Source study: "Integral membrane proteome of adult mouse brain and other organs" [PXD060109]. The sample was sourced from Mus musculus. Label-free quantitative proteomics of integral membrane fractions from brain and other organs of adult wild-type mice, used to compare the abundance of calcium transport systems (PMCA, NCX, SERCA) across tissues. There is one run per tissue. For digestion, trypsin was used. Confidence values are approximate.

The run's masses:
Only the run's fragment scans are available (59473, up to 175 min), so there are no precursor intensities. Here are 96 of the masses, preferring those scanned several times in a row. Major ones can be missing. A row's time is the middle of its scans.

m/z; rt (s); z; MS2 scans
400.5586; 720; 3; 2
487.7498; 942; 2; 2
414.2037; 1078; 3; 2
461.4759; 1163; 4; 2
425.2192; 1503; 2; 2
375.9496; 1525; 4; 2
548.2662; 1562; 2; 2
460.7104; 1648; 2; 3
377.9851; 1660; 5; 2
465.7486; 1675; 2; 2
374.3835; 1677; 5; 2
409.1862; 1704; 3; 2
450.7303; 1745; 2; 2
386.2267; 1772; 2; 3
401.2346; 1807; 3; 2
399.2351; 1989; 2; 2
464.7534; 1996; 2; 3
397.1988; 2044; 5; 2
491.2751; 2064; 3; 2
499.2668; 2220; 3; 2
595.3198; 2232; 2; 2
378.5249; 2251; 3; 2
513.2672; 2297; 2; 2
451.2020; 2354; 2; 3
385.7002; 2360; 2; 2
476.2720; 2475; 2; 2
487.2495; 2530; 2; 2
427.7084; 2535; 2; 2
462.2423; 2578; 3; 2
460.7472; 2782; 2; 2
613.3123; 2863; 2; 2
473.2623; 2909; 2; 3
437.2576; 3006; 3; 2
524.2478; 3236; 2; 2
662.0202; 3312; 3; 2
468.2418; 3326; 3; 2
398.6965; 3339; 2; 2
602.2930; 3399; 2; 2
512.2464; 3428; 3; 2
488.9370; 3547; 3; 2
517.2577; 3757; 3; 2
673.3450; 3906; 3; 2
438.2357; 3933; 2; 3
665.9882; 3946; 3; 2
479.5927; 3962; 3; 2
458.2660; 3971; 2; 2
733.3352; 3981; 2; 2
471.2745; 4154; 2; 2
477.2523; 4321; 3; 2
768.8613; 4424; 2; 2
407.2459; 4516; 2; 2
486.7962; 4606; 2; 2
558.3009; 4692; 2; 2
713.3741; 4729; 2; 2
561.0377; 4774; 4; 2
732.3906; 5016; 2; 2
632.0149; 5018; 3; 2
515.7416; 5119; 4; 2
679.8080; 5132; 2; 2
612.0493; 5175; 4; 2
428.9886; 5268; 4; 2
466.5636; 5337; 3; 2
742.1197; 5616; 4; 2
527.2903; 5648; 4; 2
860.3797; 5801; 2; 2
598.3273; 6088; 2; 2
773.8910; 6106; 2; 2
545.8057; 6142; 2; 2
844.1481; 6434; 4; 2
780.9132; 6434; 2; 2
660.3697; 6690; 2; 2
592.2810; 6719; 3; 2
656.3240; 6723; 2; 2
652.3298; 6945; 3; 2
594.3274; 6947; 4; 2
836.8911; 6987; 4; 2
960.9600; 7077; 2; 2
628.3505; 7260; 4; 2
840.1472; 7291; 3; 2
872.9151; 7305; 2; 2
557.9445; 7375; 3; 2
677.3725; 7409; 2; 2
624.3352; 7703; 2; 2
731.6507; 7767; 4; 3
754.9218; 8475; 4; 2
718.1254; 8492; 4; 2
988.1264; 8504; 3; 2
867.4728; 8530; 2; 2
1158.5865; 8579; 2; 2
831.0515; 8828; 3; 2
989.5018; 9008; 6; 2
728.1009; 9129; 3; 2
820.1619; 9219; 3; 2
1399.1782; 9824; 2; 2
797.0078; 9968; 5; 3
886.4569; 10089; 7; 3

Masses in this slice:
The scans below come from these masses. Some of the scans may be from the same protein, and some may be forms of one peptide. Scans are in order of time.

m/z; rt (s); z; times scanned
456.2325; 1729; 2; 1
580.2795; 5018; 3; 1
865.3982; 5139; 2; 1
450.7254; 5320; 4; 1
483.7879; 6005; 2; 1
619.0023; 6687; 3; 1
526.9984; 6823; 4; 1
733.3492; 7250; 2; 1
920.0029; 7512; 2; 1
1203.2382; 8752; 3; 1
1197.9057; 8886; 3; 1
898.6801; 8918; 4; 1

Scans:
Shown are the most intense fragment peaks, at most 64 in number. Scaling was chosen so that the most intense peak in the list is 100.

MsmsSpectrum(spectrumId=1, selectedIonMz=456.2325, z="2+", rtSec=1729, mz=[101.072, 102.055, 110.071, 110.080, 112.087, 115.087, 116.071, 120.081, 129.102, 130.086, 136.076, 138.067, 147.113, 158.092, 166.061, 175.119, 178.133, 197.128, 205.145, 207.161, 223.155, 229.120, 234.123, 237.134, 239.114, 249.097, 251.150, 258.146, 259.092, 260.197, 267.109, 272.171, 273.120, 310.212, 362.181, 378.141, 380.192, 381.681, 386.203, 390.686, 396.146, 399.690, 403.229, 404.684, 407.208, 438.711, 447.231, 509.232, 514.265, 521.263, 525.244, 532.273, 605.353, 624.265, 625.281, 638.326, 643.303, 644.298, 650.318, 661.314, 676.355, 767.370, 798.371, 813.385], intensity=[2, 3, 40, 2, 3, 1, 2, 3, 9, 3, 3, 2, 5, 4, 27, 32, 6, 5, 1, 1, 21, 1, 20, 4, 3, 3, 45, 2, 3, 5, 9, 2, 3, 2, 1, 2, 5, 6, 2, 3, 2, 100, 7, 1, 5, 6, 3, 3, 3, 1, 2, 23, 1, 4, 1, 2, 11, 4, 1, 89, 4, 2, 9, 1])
Ions assigned: immonium E = 102.06, immonium H = 110.07, immonium R-NH3 = 112.09, y1-NH3 = 158.09, y1 = 175.12, a2 = 223.16, int(ID) = 229.12, int(HE-CO) = 239.11, int(HE-H2O) = 249.10, b2 = 251.15, int(EE) = 259.09, int(HE) = 267.11, y2-NH3 = 273.12, b3-H2O = 362.18, b3 = 380.19, y3-NH3 = 386.20, y6-H2O^2 = 390.69, y6^2 = 399.69, y3 = 403.23, parent-H2O^2 = 447.23, b4 = 509.23, y4-H2O = 514.27, y4 = 532.27, y5-H2O = 643.30, y5 = 661.31, y6 = 798.37
ID: LHEEIDR
Reliability: secure
Other possibilities: n/a

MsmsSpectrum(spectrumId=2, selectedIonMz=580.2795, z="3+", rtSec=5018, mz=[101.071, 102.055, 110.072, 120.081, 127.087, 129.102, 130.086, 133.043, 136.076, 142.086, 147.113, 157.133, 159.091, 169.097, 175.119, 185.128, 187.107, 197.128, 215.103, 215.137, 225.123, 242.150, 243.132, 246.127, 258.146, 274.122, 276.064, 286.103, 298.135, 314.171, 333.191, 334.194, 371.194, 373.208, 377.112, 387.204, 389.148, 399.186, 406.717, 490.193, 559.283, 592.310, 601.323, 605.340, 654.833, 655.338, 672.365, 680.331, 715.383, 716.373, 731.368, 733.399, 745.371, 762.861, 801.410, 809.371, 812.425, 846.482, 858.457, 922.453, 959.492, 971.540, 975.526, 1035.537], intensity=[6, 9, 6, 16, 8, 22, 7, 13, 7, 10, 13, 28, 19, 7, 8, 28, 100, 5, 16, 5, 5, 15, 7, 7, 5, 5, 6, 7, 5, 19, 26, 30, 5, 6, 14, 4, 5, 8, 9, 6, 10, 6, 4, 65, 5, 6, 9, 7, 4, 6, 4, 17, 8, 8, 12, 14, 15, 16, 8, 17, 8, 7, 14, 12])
Ions assigned: immonium E = 102.06, y1-H2O = 129.10, y1-NH3 = 130.09, immonium C(cam) = 133.04, y1 = 147.11, a2 = 187.11, b2 = 215.10, y2-H2O = 258.15, int(TDC(cam)) = 377.11, int(C(cam)LL) = 387.20, int(DC(cam)L) = 389.15, int(TDC(cam)L) = 490.19, y10^2 = 654.83, y10^2 isotope = 655.34, y5 = 680.33, y6-CH4SO = 745.37, y12^2 = 762.86, y6 = 809.37, y7-CH4SO = 858.46, y7 = 922.45, y8-CH4SO = 971.54, y8 = 1035.54
ID: DVTDC(cam)LLIEM(ox)EKEK
Reliability: secure
Other possibilities: n/a

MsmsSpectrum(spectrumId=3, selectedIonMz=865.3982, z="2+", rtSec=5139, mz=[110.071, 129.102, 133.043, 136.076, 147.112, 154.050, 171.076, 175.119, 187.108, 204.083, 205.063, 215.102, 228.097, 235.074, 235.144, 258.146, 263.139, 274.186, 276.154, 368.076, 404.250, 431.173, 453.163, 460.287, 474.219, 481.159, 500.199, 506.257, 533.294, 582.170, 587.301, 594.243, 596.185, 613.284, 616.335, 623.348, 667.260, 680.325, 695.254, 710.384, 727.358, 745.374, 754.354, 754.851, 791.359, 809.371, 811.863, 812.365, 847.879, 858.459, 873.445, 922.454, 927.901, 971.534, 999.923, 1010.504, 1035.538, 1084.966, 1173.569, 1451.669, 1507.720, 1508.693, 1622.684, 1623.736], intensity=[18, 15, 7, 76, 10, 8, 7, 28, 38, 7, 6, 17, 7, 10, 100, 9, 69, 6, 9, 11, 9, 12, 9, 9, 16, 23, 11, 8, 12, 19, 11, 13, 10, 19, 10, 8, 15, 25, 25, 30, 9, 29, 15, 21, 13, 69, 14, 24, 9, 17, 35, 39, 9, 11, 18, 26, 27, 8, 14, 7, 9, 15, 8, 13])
Compared with scan 2, the neutral mass is about 9.03 Da lighter. Shared peaks include that scan's b2, y1, y5, y6, y7 and y8.
Ions assigned: y1-H2O = 129.10, y1 = 147.11, a2 = 187.11, b2 = 215.10, y2-H2O = 258.15, y2 = 276.15, int(TDC(triox)) = 368.08, y3 = 404.25, b4 = 431.17, int(TDC(triox)L) = 481.16, y4 = 533.29, b5 = 582.17, a6 = 667.26, y5 = 680.33, b6 = 695.25, y6-CH4SO = 745.37, y6-H2O = 791.36, y6 = 809.37, y7-CH4SO = 858.46, y7 = 922.45, y8-CH4SO = 971.53, y8 = 1035.54
ID: DVTDC(triox)LLIEM(ox)EKEK
Reliability: probable
Other possibilities: n/a

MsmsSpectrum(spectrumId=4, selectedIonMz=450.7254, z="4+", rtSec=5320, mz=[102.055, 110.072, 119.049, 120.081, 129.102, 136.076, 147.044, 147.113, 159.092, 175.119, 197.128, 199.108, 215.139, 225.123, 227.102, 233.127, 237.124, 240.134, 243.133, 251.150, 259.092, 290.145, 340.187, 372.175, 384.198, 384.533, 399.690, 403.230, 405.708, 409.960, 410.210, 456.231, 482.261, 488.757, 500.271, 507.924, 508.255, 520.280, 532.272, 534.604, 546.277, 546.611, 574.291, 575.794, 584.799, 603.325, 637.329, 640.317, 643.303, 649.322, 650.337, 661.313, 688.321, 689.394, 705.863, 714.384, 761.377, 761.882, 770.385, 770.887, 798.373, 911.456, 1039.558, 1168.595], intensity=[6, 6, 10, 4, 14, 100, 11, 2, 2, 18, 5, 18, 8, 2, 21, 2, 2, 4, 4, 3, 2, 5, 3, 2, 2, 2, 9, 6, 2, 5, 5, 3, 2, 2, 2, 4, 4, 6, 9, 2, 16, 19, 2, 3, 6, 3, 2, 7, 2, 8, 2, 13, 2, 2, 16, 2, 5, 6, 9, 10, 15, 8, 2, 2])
Relative to scan 1, this peptide measures about 888.42 Da heavier. The peaks in common include that scan's y1, y3, y4, y5, y6 and y6^2.
Ions assigned: immonium E = 102.06, immonium H = 110.07, immonium Y = 136.08, y1 = 175.12, int(PE-CO) = 199.11, int(EI-CO) = 215.14, int(EI-H2O) = 225.12, int(PE) = 227.10, a2 = 233.13, int(EI) = 243.13, int(LH) = 251.15, int(EE) = 259.09, y2 = 290.15, int(PEI) = 340.19, int(EIE) = 372.18, y6^2 = 399.69, y3 = 403.23, y13^4 = 409.96, y13^4 isotope = 410.21, y7^2 = 456.23, int(IEEK) = 500.27, y8^2 = 520.28, y4 = 532.27, y13^3 = 546.28, y13^3 isotope = 546.61, y9-H2O^2 = 575.79, y9^2 = 584.80, y10-H2O^2 = 640.32, y5-H2O = 643.30, y10^2 = 649.32, y5 = 661.31, y11^2 = 705.86, y12-H2O^2 = 761.38, y12-H2O^2 isotope = 761.88, y12^2 = 770.39, y12^2 isotope = 770.89, y6 = 798.37, y7 = 911.46, y8 = 1039.56, y9 = 1168.60
ID: YPEIEEKLHEEIDR
Reliability: secure
Other possibilities: n/a

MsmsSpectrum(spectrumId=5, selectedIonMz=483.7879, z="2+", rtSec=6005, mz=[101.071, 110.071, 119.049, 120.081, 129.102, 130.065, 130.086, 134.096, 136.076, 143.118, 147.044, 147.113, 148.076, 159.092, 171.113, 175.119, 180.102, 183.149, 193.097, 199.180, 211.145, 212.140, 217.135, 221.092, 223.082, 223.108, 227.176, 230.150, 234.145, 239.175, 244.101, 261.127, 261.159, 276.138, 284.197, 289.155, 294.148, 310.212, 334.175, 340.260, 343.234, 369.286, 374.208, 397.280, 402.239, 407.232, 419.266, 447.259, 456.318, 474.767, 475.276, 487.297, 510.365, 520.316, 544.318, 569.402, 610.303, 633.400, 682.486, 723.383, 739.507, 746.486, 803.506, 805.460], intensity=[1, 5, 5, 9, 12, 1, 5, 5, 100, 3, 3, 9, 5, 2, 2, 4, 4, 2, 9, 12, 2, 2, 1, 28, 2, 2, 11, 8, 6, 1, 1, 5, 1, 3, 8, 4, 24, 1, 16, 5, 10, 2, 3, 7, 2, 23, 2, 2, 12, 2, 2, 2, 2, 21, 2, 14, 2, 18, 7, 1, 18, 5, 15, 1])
Ions assigned: y1-H2O = 129.10, y1-NH3 = 130.09, immonium Y = 136.08, int(GL-CO) = 143.12, y1 = 147.11, int(GL) = 171.11, a2 = 193.10, int(LL-CO) = 199.18, b2 = 221.09, int(LL) = 227.18, y2-CH4SO = 230.15, int(LM(ox)) = 261.13, y2-H2O = 276.14, int(GLL) = 284.20, y2 = 294.15, b3 = 334.18, int(LLI) = 340.26, y3-CH4SO = 343.23, int(ILM(ox)) = 374.21, int(GLLI) = 397.28, y3 = 407.23, a4 = 419.27, b4 = 447.26, y4-CH4SO = 456.32, parent-NH3^2 = 475.28, int(LILM(ox)) = 487.30, y4 = 520.32, y5-CH4SO = 569.40, y5 = 633.40, y6-CH4SO = 682.49, y7-CH4SO = 739.51, y6 = 746.49, y7 = 803.51
ID: YGLLILM(ox)K
Reliability: secure
Other possibilities: n/a

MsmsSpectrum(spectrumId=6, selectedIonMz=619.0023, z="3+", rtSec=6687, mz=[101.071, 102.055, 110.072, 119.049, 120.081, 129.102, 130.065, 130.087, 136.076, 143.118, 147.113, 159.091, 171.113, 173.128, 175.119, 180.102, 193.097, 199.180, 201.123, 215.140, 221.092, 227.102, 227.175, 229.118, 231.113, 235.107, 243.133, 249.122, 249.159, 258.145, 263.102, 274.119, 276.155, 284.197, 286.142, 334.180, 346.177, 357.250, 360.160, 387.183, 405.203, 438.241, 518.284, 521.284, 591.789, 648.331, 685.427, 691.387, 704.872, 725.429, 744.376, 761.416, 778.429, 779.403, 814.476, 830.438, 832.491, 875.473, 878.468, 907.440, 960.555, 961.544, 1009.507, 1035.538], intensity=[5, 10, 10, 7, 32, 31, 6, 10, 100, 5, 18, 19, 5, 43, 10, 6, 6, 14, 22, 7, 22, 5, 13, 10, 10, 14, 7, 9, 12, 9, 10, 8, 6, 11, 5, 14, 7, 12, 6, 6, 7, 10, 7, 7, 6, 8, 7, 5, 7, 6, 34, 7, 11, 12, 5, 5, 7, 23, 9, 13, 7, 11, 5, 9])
Relative to scan 5, this peptide measures about 888.42 Da heavier. Recurring here: scan 5's b2, b3 and y1.
Ions assigned: immonium E = 102.06, y1-H2O = 129.10, y1-NH3 = 130.09, immonium Y = 136.08, y1 = 147.11, a2 = 193.10, b2 = 221.09, y2-H2O = 258.15, y2 = 276.16, int(GLL) = 284.20, b3 = 334.18, y3-H2O = 387.18, y4 = 518.28, y9^2 = 591.79, y10^2 = 648.33, y11^2 = 704.87, y6 = 744.38, y12^2 = 761.42, y7 = 907.44, y8 = 1035.54
ID: YGLLILM(ox)KYPEIEEK
Reliability: secure
Other possibilities: n/a

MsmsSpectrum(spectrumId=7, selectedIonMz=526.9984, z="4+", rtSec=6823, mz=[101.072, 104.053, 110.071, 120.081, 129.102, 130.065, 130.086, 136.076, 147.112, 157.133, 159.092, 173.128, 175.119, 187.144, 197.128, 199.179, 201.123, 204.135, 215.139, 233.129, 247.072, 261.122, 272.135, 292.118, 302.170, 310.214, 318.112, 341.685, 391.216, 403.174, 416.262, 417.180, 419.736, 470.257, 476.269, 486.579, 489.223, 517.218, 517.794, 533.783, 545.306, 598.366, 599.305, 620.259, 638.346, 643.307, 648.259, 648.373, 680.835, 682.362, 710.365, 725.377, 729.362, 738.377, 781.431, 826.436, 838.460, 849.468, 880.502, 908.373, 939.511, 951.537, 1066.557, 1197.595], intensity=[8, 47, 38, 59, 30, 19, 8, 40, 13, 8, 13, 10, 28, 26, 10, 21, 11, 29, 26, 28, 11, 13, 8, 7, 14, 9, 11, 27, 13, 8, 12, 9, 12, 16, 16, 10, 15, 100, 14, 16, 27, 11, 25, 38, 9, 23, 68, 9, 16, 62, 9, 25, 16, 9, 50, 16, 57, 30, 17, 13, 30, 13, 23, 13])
Ions assigned: immonium Q = 101.07, immonium M = 104.05, immonium H = 110.07, immonium Y = 136.08, y1 = 175.12, int(PY-CO) = 233.13, int(MD) = 247.07, int(PY) = 261.12, b2 = 272.14, int(MDA) = 318.11, y5^2 = 341.69, y6^2 = 391.22, b3 = 403.17, y3 = 416.26, int(MDAV) = 417.18, y8^2 = 476.27, y12^3 = 486.58, a4 = 489.22, b4 = 517.22, y9^2 = 533.78, y4 = 545.31, y10^2 = 599.31, a5 = 620.26, b5 = 648.26, y11^2 = 680.84, y5 = 682.36, y12^2 = 729.36, y6 = 781.43, y7 = 880.50, b7 = 908.37, y8 = 951.54, y9 = 1066.56, y10 = 1197.60
ID: DRMNMPYMDAVVHEIQR
Reliability: secure
Other possibilities: n/a

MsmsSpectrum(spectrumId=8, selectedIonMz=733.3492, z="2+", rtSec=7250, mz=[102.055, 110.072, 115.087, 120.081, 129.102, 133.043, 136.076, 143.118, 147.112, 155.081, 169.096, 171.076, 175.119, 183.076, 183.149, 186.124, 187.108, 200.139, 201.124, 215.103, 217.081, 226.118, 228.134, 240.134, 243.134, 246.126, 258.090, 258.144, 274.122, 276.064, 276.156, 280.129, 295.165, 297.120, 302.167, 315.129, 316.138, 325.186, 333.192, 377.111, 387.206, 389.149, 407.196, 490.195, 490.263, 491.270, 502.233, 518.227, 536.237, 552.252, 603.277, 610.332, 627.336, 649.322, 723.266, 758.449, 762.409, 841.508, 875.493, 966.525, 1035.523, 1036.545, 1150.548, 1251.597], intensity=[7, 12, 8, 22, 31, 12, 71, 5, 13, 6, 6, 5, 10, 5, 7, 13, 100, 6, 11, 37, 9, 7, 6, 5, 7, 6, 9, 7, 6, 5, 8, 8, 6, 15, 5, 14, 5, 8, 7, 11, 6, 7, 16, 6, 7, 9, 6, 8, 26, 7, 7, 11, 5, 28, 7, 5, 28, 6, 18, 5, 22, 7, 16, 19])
Against scan 2, the neutral mass is about 273.13 Da lighter. Recurring here: that scan's b2 and y1. Moved by the same mass: scan 2's y5 to 407.20 (y3 here), y6 to 536.24 (y4 here), y7 to 649.32 (y5 here), y8 to 762.41 (y6 here).
Ions assigned: immonium E = 102.06, y1-H2O = 129.10, immonium C(cam) = 133.04, y1 = 147.11, a2 = 187.11, int(VT) = 201.12, b2 = 215.10, int(TD) = 217.08, int(IE) = 243.13, int(C(cam)L-CO) = 246.13, y2-H2O = 258.14, int(C(cam)L) = 274.12, int(DC(cam)) = 276.06, y2 = 276.16, int(TDC(cam)) = 377.11, int(C(cam)LL) = 387.21, int(DC(cam)L) = 389.15, y3 = 407.20, int(TDC(cam)L) = 490.20, int(DC(cam)LL) = 502.23, y4-H2O = 518.23, y4 = 536.24, y5 = 649.32, y6 = 762.41, y7 = 875.49, y8 = 1035.52, y9 = 1150.55, y10 = 1251.60
ID: DVTDC(cam)LLIEMEK
Reliability: secure
Other possibilities: n/a

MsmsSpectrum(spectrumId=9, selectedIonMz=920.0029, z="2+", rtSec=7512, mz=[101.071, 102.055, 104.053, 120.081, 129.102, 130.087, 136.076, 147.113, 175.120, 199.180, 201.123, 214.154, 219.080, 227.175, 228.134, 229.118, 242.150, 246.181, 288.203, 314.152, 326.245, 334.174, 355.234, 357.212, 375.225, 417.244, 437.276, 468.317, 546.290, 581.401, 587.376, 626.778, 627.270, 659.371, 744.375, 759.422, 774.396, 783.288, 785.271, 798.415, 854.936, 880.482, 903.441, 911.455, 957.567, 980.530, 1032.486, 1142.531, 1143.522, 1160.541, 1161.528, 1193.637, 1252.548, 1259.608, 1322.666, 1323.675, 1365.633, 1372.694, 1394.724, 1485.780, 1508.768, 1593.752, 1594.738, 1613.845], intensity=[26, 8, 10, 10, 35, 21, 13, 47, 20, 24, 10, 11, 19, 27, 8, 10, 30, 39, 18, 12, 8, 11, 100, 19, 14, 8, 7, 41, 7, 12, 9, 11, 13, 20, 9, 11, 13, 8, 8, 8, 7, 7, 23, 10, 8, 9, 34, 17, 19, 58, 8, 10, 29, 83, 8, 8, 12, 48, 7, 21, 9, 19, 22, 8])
Compared with scan 6, the neutral mass is about 15.99 Da lighter. Shared peaks include that scan's b3, y1 and y6.
Ions assigned: immonium E = 102.06, immonium M = 104.05, y1-H2O = 129.10, y1-NH3 = 130.09, immonium Y = 136.08, y1 = 147.11, b3 = 334.17, y6 = 744.38
ID: YGLLILMKYPEIEEK
Reliability: uncertain
Other possibilities: PPPRTREVM(ox)INGQTVK - outside chance

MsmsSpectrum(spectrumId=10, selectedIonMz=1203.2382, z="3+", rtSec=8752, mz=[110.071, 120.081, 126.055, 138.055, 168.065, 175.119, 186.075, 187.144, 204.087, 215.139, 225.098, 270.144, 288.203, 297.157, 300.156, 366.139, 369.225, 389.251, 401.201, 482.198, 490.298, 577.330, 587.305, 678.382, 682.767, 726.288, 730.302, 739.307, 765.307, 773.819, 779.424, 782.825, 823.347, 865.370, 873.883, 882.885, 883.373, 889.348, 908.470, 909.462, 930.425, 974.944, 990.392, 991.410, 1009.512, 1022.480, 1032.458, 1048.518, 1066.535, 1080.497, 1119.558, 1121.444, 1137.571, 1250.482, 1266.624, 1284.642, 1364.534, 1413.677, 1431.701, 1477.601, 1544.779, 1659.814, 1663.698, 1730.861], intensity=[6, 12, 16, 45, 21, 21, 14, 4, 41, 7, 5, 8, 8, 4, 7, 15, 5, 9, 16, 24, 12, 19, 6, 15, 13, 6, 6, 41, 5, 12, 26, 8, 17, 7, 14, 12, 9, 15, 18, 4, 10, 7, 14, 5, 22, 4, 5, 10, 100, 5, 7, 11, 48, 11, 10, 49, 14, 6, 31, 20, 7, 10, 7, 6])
Ions assigned: immonium H = 110.07, immonium F = 120.08, y1 = 175.12, int(TL-CO) = 187.14, int(TL) = 215.14, b2 = 225.10, y2 = 288.20, int(LAD) = 300.16, y3 = 389.25, int(TLAD) = 401.20, b4 = 482.20, y4 = 490.30, y5 = 577.33, y6 = 678.38, b11^2 = 682.77, b6 = 726.29, b12-H2O^2 = 730.30, b12^2 = 739.31, b13-H2O^2 = 773.82, y7 = 779.42, b13^2 = 782.83, b14-H2O^2 = 823.35, b15-H2O^2 = 873.88, b15^2 = 882.89, b7 = 889.35, y8 = 908.47, b16-H2O^2 = 930.43, b17^2 = 974.94, b8 = 990.39, y9 = 1009.51, b18^2 = 1032.46, y10-H2O = 1048.52, y10 = 1066.54, b19-NH3^2 = 1080.50, y11-H2O = 1119.56, b9 = 1121.44, y11 = 1137.57, b10 = 1250.48, y12-H2O = 1266.62, y12 = 1284.64, b11 = 1364.53, y13 = 1431.70, b12 = 1477.60, y14 = 1544.78, y15 = 1659.81, b14 = 1663.70, y16 = 1730.86
ID: HSQEPM(ox)YTMENISVTLADLFFAGTETTSTTLR
Reliability: secure
Other possibilities: n/a

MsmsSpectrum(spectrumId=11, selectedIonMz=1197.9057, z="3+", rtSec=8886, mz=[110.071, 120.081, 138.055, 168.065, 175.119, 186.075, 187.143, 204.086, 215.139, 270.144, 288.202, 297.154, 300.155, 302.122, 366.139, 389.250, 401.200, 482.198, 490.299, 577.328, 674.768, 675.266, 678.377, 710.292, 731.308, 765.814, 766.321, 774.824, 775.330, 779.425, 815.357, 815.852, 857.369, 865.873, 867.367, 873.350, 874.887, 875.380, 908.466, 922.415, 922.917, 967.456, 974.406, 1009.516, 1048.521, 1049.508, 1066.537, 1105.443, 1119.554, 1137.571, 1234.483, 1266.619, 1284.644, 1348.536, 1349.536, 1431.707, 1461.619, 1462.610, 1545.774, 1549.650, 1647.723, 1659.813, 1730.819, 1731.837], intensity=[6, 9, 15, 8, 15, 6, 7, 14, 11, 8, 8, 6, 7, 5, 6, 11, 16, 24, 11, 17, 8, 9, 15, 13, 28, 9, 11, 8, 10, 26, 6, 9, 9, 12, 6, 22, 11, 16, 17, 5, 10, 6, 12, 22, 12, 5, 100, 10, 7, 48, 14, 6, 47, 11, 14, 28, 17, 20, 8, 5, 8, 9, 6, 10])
Compared with scan 10, this peptide measures about 16.00 Da lighter. Recurring here: scan 10's y7, y8, y9, y10, y11, y12, y13 and y15. Moved by the same mass: scan 10's b6 to 710.29, b7 to 873.35, b8 to 974.41, b9 to 1105.44, b10 to 1234.48.
Ions assigned: immonium H = 110.07, immonium F = 120.08, y1 = 175.12, int(TL-CO) = 187.14, int(TL) = 215.14, y2 = 288.20, int(LAD) = 300.16, y3 = 389.25, int(TLAD) = 401.20, b4 = 482.20, y4 = 490.30, y5 = 577.33, b11^2 = 674.77, b11^2 isotope = 675.27, y6 = 678.38, b6 = 710.29, b12^2 = 731.31, b13-H2O^2 = 765.81, b13-NH3^2 = 766.32, b13^2 = 774.82, b13^2 isotope = 775.33, y7 = 779.43, b14-H2O^2 = 815.36, b14-NH3^2 = 815.85, b15-H2O^2 = 865.87, b7 = 873.35, b15^2 = 874.89, y8 = 908.47, b16-H2O^2 = 922.42, b16-NH3^2 = 922.92, b8 = 974.41, y9 = 1009.52, y10-H2O = 1048.52, y10-NH3 = 1049.51, y10 = 1066.54, b9 = 1105.44, y11-H2O = 1119.55, y11 = 1137.57, b10 = 1234.48, y12-H2O = 1266.62, y12 = 1284.64, b11 = 1348.54, b11 isotope = 1349.54, y13 = 1431.71, b12 = 1461.62, b12 isotope = 1462.61, b14 = 1647.72, y15 = 1659.81
ID: HSQEPMYTMENISVTLADLFFAGTETTSTTLR
Reliability: secure
Other possibilities: n/a

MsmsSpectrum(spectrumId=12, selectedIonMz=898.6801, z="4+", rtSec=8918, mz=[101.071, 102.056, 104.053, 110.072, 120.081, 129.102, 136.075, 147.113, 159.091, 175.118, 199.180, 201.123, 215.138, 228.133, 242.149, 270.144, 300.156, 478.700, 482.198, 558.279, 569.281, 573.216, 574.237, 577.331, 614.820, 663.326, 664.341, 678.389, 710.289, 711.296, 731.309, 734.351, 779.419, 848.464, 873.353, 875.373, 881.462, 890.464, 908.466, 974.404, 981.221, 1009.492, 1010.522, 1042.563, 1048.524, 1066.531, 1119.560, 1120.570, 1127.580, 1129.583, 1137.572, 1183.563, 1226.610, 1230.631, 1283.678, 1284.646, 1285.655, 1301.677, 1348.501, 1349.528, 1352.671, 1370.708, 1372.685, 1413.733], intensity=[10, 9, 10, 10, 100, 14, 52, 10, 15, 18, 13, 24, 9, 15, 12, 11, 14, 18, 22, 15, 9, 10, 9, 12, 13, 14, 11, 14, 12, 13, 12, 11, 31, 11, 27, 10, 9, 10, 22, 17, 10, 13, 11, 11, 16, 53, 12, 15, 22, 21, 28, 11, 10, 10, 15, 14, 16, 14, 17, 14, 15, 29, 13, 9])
The same neutral mass as scan 11, in a different charge state. Shared peaks include scan 11's y1, y5, y6, y7, y8, y10, y11 and y12.
Ions assigned: immonium Q = 101.07, immonium E = 102.06, immonium M = 104.05, immonium H = 110.07, immonium F = 120.08, immonium Y = 136.08, y1 = 175.12, int(IS) = 201.12, int(TL) = 215.14, int(NI) = 228.13, int(LAD) = 300.16, b8-H2O^2 = 478.70, b4 = 482.20, y11^2 = 569.28, y5 = 577.33, y6 = 678.39, b6 = 710.29, b12^2 = 731.31, y7 = 779.42, b7 = 873.35, y8-H2O = 890.46, y8 = 908.47, b8 = 974.40, y10-H2O = 1048.52, y10 = 1066.53, y11-H2O = 1119.56, y11-H2O isotope = 1120.57, y11 = 1137.57, y12 = 1284.65, y12 isotope = 1285.66
ID: HSQEPMYTMENISVTLADLFFAGTETTSTTLR
Reliability: probable
Other possibilities: n/a

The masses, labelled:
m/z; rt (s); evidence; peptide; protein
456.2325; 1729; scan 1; LHEEIDR; Cyp2e1
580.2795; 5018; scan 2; DVTDC(cam)LLIEM(ox)EKEK; Cyp2e1
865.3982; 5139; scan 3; DVTDC(triox)LLIEM(ox)EKEK; Cyp2e1
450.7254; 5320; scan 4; YPEIEEKLHEEIDR; Cyp2e1
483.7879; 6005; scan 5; YGLLILM(ox)K; Cyp2e1
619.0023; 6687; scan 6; YGLLILM(ox)KYPEIEEK; Cyp2e1
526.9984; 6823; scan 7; DRMNMPYMDAVVHEIQR; Cyp2e1
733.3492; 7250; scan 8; DVTDC(cam)LLIEMEK; Cyp2e1
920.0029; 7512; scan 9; YGLLILMKYPEIEEK (uncertain); Cyp2e1, if the peptide is right
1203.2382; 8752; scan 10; HSQEPM(ox)YTMENISVTLADLFFAGTETTSTTLR; Cyp2e1
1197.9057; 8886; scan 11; HSQEPMYTMENISVTLADLFFAGTETTSTTLR; Cyp2e1
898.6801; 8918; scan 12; HSQEPMYTMENISVTLADLFFAGTETTSTTLR; Cyp2e1

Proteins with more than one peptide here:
- Scans 1, 2, 3, 4, 5, 6, 7, 8, 10, 11 and 12: 8 peptides of Cytochrome P450 2E1 (Cyp2e1, Q05421). These scans cover residues 264-331 and 343-359 of its 493 residues. Scan 9 may belong here too.